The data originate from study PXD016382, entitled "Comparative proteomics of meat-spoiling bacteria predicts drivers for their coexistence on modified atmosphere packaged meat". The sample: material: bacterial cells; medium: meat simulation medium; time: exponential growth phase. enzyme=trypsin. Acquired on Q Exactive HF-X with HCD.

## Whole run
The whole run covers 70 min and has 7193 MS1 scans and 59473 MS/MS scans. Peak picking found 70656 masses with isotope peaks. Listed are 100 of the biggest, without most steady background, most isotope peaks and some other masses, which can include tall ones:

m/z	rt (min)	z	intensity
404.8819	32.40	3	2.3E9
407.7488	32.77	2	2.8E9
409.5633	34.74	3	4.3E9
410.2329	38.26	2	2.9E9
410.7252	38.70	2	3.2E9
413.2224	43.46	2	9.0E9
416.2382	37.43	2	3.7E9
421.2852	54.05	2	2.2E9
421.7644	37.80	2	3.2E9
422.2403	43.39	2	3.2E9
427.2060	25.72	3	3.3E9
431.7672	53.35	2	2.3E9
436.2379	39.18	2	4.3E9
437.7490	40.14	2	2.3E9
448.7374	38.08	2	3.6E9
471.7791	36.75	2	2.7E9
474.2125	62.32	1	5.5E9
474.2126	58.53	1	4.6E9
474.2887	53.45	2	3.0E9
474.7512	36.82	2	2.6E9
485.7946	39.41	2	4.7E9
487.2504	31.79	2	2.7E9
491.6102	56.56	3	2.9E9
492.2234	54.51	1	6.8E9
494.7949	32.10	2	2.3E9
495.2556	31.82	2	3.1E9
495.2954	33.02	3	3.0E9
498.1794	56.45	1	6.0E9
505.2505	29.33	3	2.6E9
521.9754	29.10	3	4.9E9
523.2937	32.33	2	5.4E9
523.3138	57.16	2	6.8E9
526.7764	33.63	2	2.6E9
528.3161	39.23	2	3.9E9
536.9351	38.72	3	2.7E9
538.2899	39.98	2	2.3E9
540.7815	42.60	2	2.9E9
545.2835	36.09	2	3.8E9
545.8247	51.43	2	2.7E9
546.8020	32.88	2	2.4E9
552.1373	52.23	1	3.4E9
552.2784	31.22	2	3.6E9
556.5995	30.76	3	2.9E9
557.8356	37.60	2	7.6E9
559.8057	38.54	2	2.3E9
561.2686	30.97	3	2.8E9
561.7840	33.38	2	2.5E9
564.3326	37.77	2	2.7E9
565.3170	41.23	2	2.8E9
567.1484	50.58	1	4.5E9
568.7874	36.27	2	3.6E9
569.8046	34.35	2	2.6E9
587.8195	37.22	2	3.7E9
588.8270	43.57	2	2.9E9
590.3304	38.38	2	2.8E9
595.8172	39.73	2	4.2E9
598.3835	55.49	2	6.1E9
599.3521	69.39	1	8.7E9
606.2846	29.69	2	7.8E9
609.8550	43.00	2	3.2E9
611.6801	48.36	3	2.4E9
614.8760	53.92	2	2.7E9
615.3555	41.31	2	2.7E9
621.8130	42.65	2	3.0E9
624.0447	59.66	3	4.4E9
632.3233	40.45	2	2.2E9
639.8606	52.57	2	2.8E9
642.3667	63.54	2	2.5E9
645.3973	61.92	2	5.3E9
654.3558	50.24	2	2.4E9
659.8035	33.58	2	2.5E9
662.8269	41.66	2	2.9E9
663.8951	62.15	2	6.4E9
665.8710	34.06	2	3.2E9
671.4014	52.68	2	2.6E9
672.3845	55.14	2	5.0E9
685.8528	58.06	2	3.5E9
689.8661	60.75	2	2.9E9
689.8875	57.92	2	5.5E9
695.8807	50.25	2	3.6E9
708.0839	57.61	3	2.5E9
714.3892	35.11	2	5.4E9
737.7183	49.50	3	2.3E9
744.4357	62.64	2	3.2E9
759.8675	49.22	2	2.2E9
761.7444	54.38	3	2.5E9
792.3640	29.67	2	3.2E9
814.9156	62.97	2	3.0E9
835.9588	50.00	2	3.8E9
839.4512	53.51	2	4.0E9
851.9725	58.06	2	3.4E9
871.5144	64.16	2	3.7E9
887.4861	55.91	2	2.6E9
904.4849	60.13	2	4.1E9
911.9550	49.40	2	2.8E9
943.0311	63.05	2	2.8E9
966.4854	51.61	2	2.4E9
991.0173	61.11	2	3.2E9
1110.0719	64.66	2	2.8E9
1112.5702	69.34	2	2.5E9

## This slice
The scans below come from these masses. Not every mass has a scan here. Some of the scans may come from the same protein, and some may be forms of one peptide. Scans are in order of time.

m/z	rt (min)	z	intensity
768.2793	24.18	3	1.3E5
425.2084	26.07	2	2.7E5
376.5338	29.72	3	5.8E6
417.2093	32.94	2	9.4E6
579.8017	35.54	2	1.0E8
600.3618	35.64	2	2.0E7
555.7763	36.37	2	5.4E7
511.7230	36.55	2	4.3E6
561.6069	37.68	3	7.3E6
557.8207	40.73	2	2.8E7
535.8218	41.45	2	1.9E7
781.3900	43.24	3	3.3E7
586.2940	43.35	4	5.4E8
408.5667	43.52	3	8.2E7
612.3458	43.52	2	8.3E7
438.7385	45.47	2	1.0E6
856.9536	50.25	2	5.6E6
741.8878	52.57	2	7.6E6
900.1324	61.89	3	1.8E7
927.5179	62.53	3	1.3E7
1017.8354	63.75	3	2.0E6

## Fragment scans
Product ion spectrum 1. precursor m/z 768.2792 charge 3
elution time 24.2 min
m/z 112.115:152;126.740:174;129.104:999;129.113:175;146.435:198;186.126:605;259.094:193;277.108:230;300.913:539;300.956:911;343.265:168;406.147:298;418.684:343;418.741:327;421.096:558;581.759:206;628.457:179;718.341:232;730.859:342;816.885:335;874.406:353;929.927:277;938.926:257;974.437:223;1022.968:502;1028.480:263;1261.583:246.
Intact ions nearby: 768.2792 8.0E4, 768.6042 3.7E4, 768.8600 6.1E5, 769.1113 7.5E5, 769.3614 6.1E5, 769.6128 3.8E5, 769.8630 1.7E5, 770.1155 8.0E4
Proposed sequence: no reliable match

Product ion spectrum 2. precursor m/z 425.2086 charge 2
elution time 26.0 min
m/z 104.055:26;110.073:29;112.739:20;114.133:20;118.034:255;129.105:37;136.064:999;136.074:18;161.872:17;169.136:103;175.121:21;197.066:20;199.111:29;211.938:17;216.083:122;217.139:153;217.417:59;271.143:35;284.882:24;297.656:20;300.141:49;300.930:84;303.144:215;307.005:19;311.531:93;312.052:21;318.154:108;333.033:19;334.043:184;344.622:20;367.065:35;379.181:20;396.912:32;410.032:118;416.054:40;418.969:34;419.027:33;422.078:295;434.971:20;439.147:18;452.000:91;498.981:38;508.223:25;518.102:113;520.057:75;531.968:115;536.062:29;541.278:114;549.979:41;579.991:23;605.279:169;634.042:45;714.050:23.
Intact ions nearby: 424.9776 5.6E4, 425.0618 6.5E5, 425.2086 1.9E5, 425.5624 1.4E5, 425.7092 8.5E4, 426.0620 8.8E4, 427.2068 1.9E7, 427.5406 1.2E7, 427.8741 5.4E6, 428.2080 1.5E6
Proposed sequence: IMPEGM(ox)R
Est. probability: 90%
Peak labels:
104.06  imm. M
175.12  y1
217.14  a2
271.14  y5-CH4SO++
303.14  y5++
379.18  y3
508.22  y4
541.28  y5-CH4SO
605.28  y5

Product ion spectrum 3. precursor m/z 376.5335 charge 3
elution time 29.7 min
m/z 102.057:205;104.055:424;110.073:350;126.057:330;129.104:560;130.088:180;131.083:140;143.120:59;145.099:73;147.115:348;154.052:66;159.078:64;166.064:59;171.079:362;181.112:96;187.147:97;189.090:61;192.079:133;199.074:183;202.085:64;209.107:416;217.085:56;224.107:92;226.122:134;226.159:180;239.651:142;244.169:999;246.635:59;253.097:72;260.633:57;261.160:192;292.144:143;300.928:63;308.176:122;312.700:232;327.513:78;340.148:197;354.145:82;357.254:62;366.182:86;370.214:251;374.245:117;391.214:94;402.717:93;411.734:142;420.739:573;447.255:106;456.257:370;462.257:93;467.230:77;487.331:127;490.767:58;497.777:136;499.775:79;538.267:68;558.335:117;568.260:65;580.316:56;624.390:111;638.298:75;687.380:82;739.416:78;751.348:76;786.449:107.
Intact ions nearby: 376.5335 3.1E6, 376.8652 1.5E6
Proposed sequence: ESATDHLINK
Est. probability: 99%
Peak labels:
102.06  a1
110.07  imm. H
129.10  y1-H2O
130.09  y1-NH3
131.08  y2++
147.12  y1
159.08  internal SA
189.09  a2
199.07  b2-H2O
217.09  b2
244.17  y4++
253.10  internal DH
261.16  y2
312.70  y5++
354.15  internal TDH
366.18  internal DHL
370.21  y6++
374.25  y3
411.73  y7-H2O++
420.74  y7++
447.26  y8-H2O++
456.26  y8++
467.23  internal TDHL
487.33  y4
490.77  y9-H2O++
499.78  y9++
624.39  y5
739.42  y6

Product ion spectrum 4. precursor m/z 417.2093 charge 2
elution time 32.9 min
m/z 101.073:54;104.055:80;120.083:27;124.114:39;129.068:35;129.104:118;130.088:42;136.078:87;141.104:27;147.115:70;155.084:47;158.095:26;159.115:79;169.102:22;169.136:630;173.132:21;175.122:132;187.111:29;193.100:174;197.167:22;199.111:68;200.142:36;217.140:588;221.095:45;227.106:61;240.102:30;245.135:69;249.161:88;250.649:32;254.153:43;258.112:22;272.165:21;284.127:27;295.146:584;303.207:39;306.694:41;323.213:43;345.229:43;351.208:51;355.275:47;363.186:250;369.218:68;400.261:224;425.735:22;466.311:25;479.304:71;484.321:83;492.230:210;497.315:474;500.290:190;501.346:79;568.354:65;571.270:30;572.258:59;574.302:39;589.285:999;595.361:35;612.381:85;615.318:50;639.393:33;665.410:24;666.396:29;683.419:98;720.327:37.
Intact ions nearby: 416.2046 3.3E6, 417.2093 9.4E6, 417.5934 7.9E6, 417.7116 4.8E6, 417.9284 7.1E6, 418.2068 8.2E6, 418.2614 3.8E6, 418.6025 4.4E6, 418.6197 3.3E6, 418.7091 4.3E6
Relative to scan 2, the neutral mass is about 16.00 Da lighter. Shared peaks include that scan's y1. Moved by the same mass, divided by the ion's charge: that scan's y3 to 363.19, y4 to 492.23, y5 to 589.29, y5++ to 295.15.
Proposed sequence: IMPEGMR
Est. probability: 99%
Peak labels:
104.06  imm. M
158.10  y1-NH3
175.12  y1
199.11  internal PE-CO
217.14  a2
227.11  internal PE
245.14  b2
284.13  internal PEG
295.15  y5++
363.19  y3
492.23  y4
571.27  y5-H2O
572.26  y5-NH3
589.29  y5
720.33  y6
Probably co-isolated: KLIEQAAPPGVK/3 at m/z 417.59, with y1 147.12, y3 303.21, b3 355.28, y4 400.26, b4 484.32, y5 497.32, y6 568.35, b5 612.38, y7 639.39, b6 683.42

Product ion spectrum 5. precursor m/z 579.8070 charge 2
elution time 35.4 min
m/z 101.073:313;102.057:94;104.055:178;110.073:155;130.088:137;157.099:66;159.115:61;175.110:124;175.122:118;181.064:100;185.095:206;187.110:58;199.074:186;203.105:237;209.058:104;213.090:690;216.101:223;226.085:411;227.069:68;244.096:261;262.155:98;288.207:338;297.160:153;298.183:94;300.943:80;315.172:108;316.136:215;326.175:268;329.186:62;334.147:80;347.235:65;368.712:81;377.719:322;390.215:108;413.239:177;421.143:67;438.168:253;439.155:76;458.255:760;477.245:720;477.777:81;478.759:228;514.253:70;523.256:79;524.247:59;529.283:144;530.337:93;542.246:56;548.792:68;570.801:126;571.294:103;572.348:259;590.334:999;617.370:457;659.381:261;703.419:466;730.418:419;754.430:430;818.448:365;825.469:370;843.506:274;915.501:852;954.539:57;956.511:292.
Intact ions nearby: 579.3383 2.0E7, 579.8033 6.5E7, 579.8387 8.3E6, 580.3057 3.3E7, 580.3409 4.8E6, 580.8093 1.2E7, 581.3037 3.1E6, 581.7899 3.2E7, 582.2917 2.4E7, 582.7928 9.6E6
Proposed sequence: TTMAHSLELR
Est. probability: 99%
Peak labels:
102.06  imm. E
104.06  imm. M
110.07  imm. H
175.11  a2
175.12  y1
185.10  b2-H2O
203.11  b2
288.21  y2
316.14  b3-H2O
334.15  b3
368.71  y6-H2O++
377.72  y6++
413.24  y7++
478.76  y8++
514.25  a5
529.28  y9++
530.34  y4
542.25  b5
570.80  precursor-H2O++
571.29  precursor-NH3++
617.37  y5
754.43  y6
825.47  y7
956.51  y8

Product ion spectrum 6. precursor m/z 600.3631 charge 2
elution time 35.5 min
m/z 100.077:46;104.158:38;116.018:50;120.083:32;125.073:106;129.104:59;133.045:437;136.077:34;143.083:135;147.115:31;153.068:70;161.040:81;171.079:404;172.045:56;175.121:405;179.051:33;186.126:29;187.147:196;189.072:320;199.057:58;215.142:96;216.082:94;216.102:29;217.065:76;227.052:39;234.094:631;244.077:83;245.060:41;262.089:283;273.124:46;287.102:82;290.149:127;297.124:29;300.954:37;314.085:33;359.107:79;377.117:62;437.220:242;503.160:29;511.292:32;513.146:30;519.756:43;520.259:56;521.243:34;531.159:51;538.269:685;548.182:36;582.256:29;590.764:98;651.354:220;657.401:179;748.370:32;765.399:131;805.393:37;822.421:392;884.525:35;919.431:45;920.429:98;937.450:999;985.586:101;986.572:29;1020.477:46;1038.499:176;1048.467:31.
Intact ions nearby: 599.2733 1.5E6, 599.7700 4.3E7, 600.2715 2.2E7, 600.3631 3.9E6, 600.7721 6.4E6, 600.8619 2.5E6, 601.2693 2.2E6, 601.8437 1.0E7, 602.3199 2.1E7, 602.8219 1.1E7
Proposed sequence: unassigned

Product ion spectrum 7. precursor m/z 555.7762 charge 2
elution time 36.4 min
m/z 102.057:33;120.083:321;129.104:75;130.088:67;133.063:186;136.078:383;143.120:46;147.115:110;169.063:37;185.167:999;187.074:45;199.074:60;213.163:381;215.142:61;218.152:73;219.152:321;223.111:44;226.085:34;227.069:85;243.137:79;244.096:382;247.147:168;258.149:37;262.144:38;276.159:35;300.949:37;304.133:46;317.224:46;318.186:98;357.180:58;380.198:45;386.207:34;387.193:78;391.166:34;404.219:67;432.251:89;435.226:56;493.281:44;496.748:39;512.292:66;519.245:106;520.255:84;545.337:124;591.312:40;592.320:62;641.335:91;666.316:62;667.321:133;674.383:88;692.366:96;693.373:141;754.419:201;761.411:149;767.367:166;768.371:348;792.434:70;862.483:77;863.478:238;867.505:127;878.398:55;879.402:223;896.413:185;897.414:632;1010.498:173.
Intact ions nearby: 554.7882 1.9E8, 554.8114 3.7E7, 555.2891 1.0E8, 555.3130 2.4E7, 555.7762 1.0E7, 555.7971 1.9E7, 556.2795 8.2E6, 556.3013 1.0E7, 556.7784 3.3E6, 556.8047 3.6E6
Proposed sequence: EGYSEIDVAK
Est. probability: 90%
Peak labels:
102.06  a1
129.10  y1-H2O
130.09  y1-NH3
136.08  imm. Y
147.12  y1
169.06  b2-H2O
187.07  b2
218.15  y2
317.22  y3
432.25  y4
545.34  y5
674.38  y6
761.41  y7
Probably co-isolated: VLETFDQEK/2 at m/z 554.79, with b2 213.16, y2 276.16, y3 404.22, y4 519.25, y5 666.32, y6 767.37, y7 896.41

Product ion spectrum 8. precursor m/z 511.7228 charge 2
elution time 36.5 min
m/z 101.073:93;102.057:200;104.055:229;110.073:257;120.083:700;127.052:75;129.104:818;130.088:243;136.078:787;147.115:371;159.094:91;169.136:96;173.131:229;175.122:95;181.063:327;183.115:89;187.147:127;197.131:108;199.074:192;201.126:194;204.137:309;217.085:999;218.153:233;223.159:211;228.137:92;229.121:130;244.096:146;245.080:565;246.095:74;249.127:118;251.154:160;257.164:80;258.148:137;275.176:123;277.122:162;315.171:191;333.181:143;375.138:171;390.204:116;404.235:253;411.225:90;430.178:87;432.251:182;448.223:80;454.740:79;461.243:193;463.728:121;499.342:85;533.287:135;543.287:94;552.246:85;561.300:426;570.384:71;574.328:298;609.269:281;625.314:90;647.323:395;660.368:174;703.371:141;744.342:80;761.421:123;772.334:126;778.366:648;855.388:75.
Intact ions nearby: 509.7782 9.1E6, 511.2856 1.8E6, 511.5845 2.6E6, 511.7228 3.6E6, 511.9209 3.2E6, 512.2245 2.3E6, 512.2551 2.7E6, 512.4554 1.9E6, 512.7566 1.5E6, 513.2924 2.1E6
Proposed sequence: DEMNEWAK
Est. probability: 98%
Peak labels:
102.06  imm. E
104.06  imm. M
129.10  y1-H2O
130.09  y1-NH3
147.12  y1
159.09  imm. W
201.13  y2-NH3
217.09  a2
218.15  y2
245.08  b2
375.14  internal EMN
404.24  y3
430.18  internal NEW
647.32  y5
778.37  y6
Probably co-isolated: HIGEDGYTVEVEGK/3 at m/z 511.58, with y2 204.14, b2 251.15, y3 333.18, y4 432.25, b5 552.25, b6 609.27, y6 660.37, b7 772.33

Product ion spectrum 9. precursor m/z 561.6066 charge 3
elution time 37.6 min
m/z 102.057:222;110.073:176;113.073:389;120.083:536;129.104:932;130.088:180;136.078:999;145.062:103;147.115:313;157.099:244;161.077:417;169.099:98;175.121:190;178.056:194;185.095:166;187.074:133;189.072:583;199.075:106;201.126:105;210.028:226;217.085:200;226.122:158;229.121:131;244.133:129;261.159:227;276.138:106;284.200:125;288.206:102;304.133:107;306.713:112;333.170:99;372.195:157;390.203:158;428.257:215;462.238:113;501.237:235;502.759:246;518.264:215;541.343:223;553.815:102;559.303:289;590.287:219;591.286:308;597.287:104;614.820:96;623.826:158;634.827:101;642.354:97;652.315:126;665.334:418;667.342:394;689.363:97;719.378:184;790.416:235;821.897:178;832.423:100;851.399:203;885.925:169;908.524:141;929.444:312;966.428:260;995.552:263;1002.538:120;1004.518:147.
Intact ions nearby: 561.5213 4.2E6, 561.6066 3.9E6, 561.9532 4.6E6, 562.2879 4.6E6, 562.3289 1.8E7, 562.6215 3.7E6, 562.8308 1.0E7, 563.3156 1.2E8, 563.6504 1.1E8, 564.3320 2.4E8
Against scan 7, this peptide measures about 572.26 Da heavier. The peaks in common include scan 7's b2. Shifted by that mass: that scan's y1 to 719.38 (y6 here), y2 to 790.42 (y7 here), y4 to 1004.52 (y9 here).
Proposed sequence: EGYSEIDVAKETADR
Est. probability: 99%
Peak labels:
102.06  a1
136.08  imm. Y
175.12  y1
187.07  b2
428.26  internal VAKE
462.24  y4
502.76  y9++
559.30  y10++
591.29  y5
614.82  y11-H2O++
623.83  y11++
667.34  y12++
719.38  y6
790.42  y7
1004.52  y9

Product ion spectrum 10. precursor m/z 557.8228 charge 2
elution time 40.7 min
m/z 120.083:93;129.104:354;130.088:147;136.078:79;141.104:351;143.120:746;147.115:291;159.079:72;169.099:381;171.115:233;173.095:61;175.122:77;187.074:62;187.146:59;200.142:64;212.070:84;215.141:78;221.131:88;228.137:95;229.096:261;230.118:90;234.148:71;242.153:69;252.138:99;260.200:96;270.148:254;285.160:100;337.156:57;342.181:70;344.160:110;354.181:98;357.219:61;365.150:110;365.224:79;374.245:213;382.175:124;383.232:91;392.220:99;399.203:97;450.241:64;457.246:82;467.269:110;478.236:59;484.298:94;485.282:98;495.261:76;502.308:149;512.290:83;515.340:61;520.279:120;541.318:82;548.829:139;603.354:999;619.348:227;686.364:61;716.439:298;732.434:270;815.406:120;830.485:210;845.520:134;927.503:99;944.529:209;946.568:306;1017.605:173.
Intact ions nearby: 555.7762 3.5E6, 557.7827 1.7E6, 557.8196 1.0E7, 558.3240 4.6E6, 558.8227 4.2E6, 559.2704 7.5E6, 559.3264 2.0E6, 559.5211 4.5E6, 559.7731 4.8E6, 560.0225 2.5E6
Proposed sequence: GLNNITQNLK
Est. probability: 99%
Peak labels:
129.10  y1-H2O
130.09  y1-NH3
143.12  a2
147.12  y1
171.12  b2
187.15  internal IT-CO
200.14  internal LN-CO
215.14  internal IT
228.14  internal LN
229.10  internal NN
230.12  internal TQ
260.20  y2
285.16  b3
342.18  internal LNN
344.16  internal TQN
357.22  y3-NH3
374.25  y3
382.18  b4-NH3
399.20  b4
457.25  internal NITQ
484.30  y4-H2O
485.28  y4-NH3
495.26  b5-NH3
502.31  y4
512.29  b5
603.35  y5
716.44  y6
830.49  y7
927.50  y8-NH3
944.53  y8

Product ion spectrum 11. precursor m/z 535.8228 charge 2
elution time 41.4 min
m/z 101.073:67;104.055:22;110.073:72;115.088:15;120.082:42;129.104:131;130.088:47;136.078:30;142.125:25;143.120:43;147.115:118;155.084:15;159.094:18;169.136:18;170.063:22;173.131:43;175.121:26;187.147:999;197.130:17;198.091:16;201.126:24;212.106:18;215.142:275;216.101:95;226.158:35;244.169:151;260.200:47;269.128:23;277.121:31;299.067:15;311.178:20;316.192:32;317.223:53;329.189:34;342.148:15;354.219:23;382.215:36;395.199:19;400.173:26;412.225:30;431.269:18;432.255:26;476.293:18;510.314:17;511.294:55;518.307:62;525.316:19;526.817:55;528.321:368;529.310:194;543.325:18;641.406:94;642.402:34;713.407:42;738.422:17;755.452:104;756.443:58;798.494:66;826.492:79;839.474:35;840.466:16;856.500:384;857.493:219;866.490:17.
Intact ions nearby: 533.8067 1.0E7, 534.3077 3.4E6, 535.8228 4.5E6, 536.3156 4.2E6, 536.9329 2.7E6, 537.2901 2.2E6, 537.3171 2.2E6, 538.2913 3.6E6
Proposed sequence: TLTNLPNGLK
Est. probability: 99%
Peak labels:
129.10  y1-H2O
130.09  y1-NH3
147.12  y1
187.15  a2
197.13  b2-H2O
198.09  internal TN-H2O
212.11  internal PN
215.14  b2
216.10  internal TN
260.20  y2
269.13  internal PNG
311.18  internal LTN-H2O
316.19  b3
317.22  y3
329.19  internal LTN
382.22  internal LPNG
412.23  b4-H2O
431.27  y4
476.29  y9-H2O++
511.29  y5-NH3
525.32  b5-H2O
526.82  precursor-H2O++
528.32  y5
543.33  b5
641.41  y6
738.42  y7-NH3
755.45  y7
839.47  y8-NH3
856.50  y8

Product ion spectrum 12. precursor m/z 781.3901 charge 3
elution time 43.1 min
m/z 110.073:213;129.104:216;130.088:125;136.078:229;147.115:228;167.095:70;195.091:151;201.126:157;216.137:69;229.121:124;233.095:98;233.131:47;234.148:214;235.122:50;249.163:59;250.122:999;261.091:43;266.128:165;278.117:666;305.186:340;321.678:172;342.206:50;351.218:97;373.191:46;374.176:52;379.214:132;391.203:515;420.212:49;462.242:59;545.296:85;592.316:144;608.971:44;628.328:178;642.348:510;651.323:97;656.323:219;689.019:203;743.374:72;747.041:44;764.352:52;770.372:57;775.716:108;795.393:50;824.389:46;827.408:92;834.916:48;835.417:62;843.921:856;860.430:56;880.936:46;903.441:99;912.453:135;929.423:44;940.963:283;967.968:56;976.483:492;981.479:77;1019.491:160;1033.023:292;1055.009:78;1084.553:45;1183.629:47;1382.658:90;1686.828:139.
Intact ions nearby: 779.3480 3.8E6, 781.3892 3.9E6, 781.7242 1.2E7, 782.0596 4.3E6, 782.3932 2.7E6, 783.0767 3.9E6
Proposed sequence: NYLAGHPYQDVTRPFYDASK
Est. probability: 99%
Peak labels:
110.07  imm. H
129.10  y1-H2O
130.09  y1-NH3
136.08  imm. Y
147.12  y1
167.10  internal GH-CO
195.09  internal GH
201.13  internal VT
216.14  y2-H2O
234.15  y2
235.12  internal HP
250.12  a2
261.09  b2-NH3
266.13  internal AGH
278.12  b2
305.19  y3
373.19  b3-H2O
374.18  b3-NH3
379.21  internal LAGH
391.20  b3
420.21  y4
462.24  b4
592.32  y10++
628.33  a6
651.32  y17+++
656.32  b6
689.02  y18+++
743.37  y19+++
775.72  precursor-NH3+++
795.39  y13++
827.41  y7
834.92  y14-H2O++
835.42  y14-H2O++ isotope
843.92  y14++
903.44  y15-H2O++
912.45  y15++
940.96  y16++
967.97  y17-NH3++
976.48  y17++
1019.49  b17++
1033.02  y18++
1055.01  b18++
1084.55  y9
1183.63  y10
1686.83  y14

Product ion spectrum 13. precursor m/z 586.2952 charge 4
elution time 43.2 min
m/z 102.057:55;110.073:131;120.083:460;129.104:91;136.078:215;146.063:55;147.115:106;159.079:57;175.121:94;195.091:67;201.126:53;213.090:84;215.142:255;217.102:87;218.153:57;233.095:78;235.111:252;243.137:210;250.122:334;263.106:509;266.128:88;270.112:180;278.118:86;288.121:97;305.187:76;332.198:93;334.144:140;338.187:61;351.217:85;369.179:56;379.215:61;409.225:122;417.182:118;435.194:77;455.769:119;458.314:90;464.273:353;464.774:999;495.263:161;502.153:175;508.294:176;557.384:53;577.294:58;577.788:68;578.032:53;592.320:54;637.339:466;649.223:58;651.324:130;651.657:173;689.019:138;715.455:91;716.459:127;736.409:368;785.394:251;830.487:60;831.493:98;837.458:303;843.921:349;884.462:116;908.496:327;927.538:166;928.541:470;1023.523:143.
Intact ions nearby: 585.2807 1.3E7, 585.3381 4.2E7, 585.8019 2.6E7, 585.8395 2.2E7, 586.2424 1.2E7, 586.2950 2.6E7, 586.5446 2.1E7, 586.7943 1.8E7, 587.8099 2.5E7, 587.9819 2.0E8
Same neutral mass as scan 12, in a different charge state and at about the same time. The peaks in common include scan 12's b2, y1, y3, y10++, y14++, y17+++ and y18+++.
Proposed sequence: NYLAGHPYQDVTRPFYDASK
Est. probability: 90%
Peak labels:
110.07  imm. H
120.08  imm. F
129.10  y1-H2O
136.08  imm. Y
147.12  y1
250.12  a2
278.12  b2
305.19  y3
592.32  y10++
651.32  y17+++
651.66  y17+++ isotope
689.02  y18+++
843.92  y14++
Probably co-isolated: FDATVEVAYR/2 at m/z 585.80, with y1 175.12, b2 263.11, b3 334.14, y2 338.19, y3 409.23, b4 435.19, y4 508.29, y5 637.34, y6 736.41, y7 837.46, y8 908.50, y9 1023.52

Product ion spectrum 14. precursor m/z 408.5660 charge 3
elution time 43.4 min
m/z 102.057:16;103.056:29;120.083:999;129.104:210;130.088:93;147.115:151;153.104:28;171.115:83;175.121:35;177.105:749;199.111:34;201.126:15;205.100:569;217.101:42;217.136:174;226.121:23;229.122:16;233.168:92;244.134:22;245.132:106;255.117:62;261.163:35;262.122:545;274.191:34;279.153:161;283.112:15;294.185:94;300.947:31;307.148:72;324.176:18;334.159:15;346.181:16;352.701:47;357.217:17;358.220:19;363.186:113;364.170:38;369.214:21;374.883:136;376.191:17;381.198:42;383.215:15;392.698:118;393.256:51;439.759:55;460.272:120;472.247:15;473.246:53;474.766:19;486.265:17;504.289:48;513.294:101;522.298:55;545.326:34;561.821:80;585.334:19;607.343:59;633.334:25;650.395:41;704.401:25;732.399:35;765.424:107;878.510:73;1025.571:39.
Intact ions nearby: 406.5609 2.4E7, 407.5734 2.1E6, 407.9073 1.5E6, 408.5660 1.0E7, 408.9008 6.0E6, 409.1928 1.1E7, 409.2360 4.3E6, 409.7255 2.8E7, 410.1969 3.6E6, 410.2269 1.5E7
Proposed sequence: TPFLDKEVFK
Est. probability: 99%
Peak labels:
102.06  imm. E
120.08  imm. F
129.10  y1-H2O
130.09  y1-NH3
147.12  y1
171.12  a2
199.11  b2
294.19  y2
346.18  b3
357.22  internal LDK
358.22  internal PFL
374.88  y9+++
376.19  internal FLD
383.22  y6++
393.26  y3
439.76  y7++
472.25  internal DKEV
473.25  internal PFLD
486.27  internal LDKE
504.29  y4-H2O
513.29  y8++
522.30  y4
561.82  y9++
650.40  y5
765.42  y6
878.51  y7
1025.57  y8

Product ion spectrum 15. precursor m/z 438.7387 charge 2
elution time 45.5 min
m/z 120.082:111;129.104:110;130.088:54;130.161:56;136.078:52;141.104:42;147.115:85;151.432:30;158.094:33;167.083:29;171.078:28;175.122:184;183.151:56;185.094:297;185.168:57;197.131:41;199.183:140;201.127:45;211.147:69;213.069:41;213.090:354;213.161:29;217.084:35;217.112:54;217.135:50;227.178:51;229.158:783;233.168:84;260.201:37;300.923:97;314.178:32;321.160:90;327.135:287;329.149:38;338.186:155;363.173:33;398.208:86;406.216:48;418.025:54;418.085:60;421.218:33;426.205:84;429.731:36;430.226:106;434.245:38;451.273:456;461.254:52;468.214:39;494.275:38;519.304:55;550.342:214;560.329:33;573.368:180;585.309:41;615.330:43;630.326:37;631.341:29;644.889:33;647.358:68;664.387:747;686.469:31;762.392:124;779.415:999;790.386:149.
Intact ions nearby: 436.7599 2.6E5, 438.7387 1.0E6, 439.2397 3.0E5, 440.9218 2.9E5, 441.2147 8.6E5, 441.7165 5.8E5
Proposed sequence: PDNVLYR
Est. probability: 99%
Peak labels:
136.08  imm. Y
158.09  y1-NH3
175.12  y1
185.09  a2
185.17  internal VL-CO
213.09  b2
213.16  internal VL
321.16  y2-NH3
327.14  b3
329.15  internal DNV
338.19  y2
398.21  a4
426.21  b4
429.73  precursor-H2O++
430.23  precursor-NH3++
434.25  y3-NH3
451.27  y3
550.34  y4
647.36  y5-NH3
664.39  y5
762.39  y6-NH3
779.42  y6

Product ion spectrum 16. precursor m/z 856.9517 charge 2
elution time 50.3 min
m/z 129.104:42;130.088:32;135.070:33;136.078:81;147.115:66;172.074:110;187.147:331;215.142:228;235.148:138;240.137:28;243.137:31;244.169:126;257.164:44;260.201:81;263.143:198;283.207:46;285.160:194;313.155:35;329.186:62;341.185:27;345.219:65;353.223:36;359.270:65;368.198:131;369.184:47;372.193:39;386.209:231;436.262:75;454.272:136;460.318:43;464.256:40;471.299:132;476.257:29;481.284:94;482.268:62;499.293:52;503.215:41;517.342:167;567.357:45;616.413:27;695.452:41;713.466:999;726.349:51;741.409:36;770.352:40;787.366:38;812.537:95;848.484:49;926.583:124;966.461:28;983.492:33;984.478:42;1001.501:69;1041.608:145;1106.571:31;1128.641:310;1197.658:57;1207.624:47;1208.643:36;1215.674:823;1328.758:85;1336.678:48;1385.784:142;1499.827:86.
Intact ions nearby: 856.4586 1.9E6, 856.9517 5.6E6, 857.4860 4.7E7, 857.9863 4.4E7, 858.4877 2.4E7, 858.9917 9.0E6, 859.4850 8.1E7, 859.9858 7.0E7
Proposed sequence: VYIETNQQFLMTPK with an M+1 precursor
Est. probability: 90%
Peak labels:
129.10  y1-H2O
130.09  y1-NH3
136.08  imm. Y
147.12  y1
235.15  a2
244.17  y2
263.14  b2
345.22  y3
476.26  y4
1106.57  y9
1207.62  y10
1336.68  y11

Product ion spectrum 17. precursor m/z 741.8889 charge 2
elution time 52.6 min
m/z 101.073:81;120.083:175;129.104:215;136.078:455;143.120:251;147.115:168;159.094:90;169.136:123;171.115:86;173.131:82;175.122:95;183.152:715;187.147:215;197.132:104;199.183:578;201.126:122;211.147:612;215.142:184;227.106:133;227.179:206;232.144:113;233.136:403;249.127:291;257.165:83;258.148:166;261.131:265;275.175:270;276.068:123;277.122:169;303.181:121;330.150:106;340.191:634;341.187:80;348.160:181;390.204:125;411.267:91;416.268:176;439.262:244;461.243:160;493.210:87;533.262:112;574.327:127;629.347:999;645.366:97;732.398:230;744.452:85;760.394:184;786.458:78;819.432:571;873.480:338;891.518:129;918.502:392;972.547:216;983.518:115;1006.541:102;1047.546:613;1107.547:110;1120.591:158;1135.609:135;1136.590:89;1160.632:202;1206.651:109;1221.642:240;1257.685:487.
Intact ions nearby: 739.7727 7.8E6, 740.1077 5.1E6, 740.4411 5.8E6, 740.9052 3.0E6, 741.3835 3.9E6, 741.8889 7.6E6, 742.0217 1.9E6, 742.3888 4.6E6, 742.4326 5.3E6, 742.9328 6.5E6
Proposed sequence: EFAYVLNIEEQK
Est. probability: 99%
Peak labels:
101.07  imm. Q
120.08  imm. F
129.10  y1-H2O
136.08  imm. Y
147.12  y1
249.13  a2
257.17  y2-H2O
258.15  y2-NH3
275.18  y2
277.12  b2
330.15  b3-H2O
348.16  b3
493.21  b4-H2O
533.26  y4
760.39  y6
873.48  y7
972.55  y8
1135.61  y9
1206.65  y10
Probably co-isolated: IIPLEVSSALADQK/2 at m/z 742.43, with b2 227.18, y3 390.20, y4 461.24, y5 574.33, y6 645.37, y7 732.40, y8 819.43, y9 918.50, y10 1047.55, y11 1160.63, y12 1257.69

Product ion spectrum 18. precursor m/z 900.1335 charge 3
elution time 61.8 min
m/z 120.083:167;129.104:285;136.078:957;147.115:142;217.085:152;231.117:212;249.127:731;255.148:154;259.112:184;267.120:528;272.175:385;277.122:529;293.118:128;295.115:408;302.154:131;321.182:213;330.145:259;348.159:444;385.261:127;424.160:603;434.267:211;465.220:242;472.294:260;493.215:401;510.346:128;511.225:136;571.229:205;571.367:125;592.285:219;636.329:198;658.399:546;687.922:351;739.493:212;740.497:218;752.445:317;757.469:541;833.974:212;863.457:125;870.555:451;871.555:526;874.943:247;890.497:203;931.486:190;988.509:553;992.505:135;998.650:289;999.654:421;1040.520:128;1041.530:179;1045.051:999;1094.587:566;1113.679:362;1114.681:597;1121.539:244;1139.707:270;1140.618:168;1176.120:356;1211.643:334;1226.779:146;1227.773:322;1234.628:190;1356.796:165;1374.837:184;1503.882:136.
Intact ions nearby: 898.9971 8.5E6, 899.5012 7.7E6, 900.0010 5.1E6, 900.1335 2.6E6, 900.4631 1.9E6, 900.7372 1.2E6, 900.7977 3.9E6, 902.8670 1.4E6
Against scan 17, this peptide measures about 1215.62 Da heavier. Shared peaks include that scan's b2, b3 and y1.
Proposed sequence: EFAYVLNIEEQKIEENLSDLSSK
Est. probability: 99%
Peak labels:
120.08  imm. F
129.10  y1-H2O
136.08  imm. Y
147.12  y1
249.13  a2
259.11  b2-H2O
277.12  b2
321.18  y3
348.16  b3
434.27  y4
493.22  b4-H2O
511.23  b4
592.29  b5-H2O
636.33  y6
863.46  y8
874.94  y15++
931.49  y16++
988.51  y17++
992.51  y9
1045.05  y18++
1094.59  y19++
1121.54  y10
1176.12  y20++
1211.64  y21++
1234.63  y11
Probably co-isolated: MYEFLDKLVSVSLPR/2 at m/z 899.00, with y2 272.18, b2 295.12, y3 385.26, b3 424.16, y4 472.29, b4 571.23, y5 571.37, y6 658.40, y7 757.47, y8 870.56, y9 998.65, b8 1040.52, y10 1113.68

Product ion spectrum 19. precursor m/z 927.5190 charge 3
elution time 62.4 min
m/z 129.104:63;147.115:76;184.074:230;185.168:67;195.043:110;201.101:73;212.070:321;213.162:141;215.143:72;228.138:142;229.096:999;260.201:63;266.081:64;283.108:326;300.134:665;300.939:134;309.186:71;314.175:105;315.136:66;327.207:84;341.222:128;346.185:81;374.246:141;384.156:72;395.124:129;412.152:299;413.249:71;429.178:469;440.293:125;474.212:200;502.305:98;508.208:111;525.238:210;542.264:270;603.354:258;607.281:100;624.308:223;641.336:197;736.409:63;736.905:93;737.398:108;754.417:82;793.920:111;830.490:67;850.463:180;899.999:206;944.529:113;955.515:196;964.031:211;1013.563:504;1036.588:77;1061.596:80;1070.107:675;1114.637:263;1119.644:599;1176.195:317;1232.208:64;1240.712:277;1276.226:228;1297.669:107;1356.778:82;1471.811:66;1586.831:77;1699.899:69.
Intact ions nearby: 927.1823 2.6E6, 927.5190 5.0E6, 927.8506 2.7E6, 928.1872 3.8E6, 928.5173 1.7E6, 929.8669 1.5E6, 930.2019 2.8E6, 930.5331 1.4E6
Proposed sequence: NNAELVIVQVLDDNKGLNNITQNLK with an M+1 precursor
Est. probability: 99%
Peak labels:
129.10  y1-H2O
147.12  y1
185.17  internal LV-CO
201.10  a2
212.07  b2-NH3
213.16  internal LV
215.14  internal IT
228.14  internal VQ
229.10  b2
260.20  y2
283.11  b3-NH3
300.13  b3
314.18  internal AEL
315.14  internal NAE
327.21  internal VQV
341.22  internal IVQ
374.25  y3
412.15  b4-NH3
413.25  internal AELV
429.18  b4
440.29  internal VIVQ
502.31  y4
525.24  b5-NH3
542.26  b5
603.35  y5
624.31  b6-NH3
641.34  b6
736.41  y13++
736.91  y13++ isotope
737.40  b7-NH3
754.42  b7
793.92  y14++
830.49  y7
850.46  y15++
900.00  y16++
944.53  y8
955.52  y17-NH3++
964.03  y17++
1013.56  y18++
1061.60  y19-NH3++
1070.11  y19++
1114.64  y10
1119.64  y20++
1176.20  y21++
1240.71  y22++
1276.23  y23++
1356.78  y12
1471.81  y13
1586.83  y14

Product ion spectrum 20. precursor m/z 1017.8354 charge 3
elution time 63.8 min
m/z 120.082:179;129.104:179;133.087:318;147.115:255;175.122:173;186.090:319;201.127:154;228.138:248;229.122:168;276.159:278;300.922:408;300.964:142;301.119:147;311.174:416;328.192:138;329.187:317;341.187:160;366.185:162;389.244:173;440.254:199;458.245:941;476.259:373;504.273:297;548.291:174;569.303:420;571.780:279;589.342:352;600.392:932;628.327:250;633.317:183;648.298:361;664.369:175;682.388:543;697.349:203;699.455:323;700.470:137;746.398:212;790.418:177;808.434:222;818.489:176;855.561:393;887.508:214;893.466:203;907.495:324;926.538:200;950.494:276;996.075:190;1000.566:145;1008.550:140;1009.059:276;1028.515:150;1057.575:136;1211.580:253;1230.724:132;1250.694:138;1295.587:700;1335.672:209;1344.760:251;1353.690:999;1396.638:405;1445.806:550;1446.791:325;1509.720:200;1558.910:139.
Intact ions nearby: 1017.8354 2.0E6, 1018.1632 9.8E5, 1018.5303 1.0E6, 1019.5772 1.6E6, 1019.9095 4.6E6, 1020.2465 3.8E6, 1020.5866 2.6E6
Proposed sequence: ETADRLNVENISSIITPQEFMDEFPR
Est. probability: 90%
Peak labels:
120.08  imm. F
175.12  y1
548.29  y4
571.78  b10++
628.33  b11++
648.30  y10++
1028.52  b9
1295.59  y10
1396.64  y11
1509.72  y12

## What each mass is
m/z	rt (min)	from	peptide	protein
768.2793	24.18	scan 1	not assigned	-
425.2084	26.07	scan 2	IMPEGM(ox)R	asnB
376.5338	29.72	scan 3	ESATDHLINK	asnB
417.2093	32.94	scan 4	IMPEGMR	asnB
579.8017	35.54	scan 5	TTMAHSLELR	asnB
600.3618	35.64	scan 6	not assigned	-
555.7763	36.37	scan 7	EGYSEIDVAK	asnB
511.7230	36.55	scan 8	DEMNEWAK	asnB
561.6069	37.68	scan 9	EGYSEIDVAKETADR	asnB
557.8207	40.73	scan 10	GLNNITQNLK	Universal stress protein (A0AAW8RCX4)
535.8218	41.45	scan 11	TLTNLPNGLK	asnB
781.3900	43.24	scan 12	NYLAGHPYQDVTRPFYDASK	asnB
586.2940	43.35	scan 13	NYLAGHPYQDVTRPFYDASK	asnB
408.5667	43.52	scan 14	TPFLDKEVFK	asnB
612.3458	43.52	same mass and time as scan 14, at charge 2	TPFLDKEVFK	asnB
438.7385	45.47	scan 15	PDNVLYR	asnB
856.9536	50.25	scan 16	VYIETNQQFLMTPK with an M+1 precursor	asnB
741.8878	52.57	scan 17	EFAYVLNIEEQK	Universal stress protein (A0AAW8RCX4)
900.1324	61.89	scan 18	EFAYVLNIEEQKIEENLSDLSSK	Universal stress protein (A0AAW8RCX4)
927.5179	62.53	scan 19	NNAELVIVQVLDDNKGLNNITQNLK with an M+1 precursor	Universal stress protein (A0AAW8RCX4)
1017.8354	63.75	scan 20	ETADRLNVENISSIITPQEFMDEFPR	asnB

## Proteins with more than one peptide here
- Scans 2, 3, 4, 5, 7, 8, 9, 11, 12, 13, 14, 15, 16 and 20: 12 peptides of asparagine synthase (glutamine-hydrolyzing) (asnB, A0AAW8RFJ6). These scans cover residues 294-329, 384-393, 402-408, 442-461, 489-508, 537-543, 558-565, 570-579 and 612-625 of its 625 residues.
- Scans 10, 17, 18 and 19: 4 peptides of Universal stress protein (MX635_13115, A0AAW8RCX4). These scans cover residues 32-79 of its 148 residues.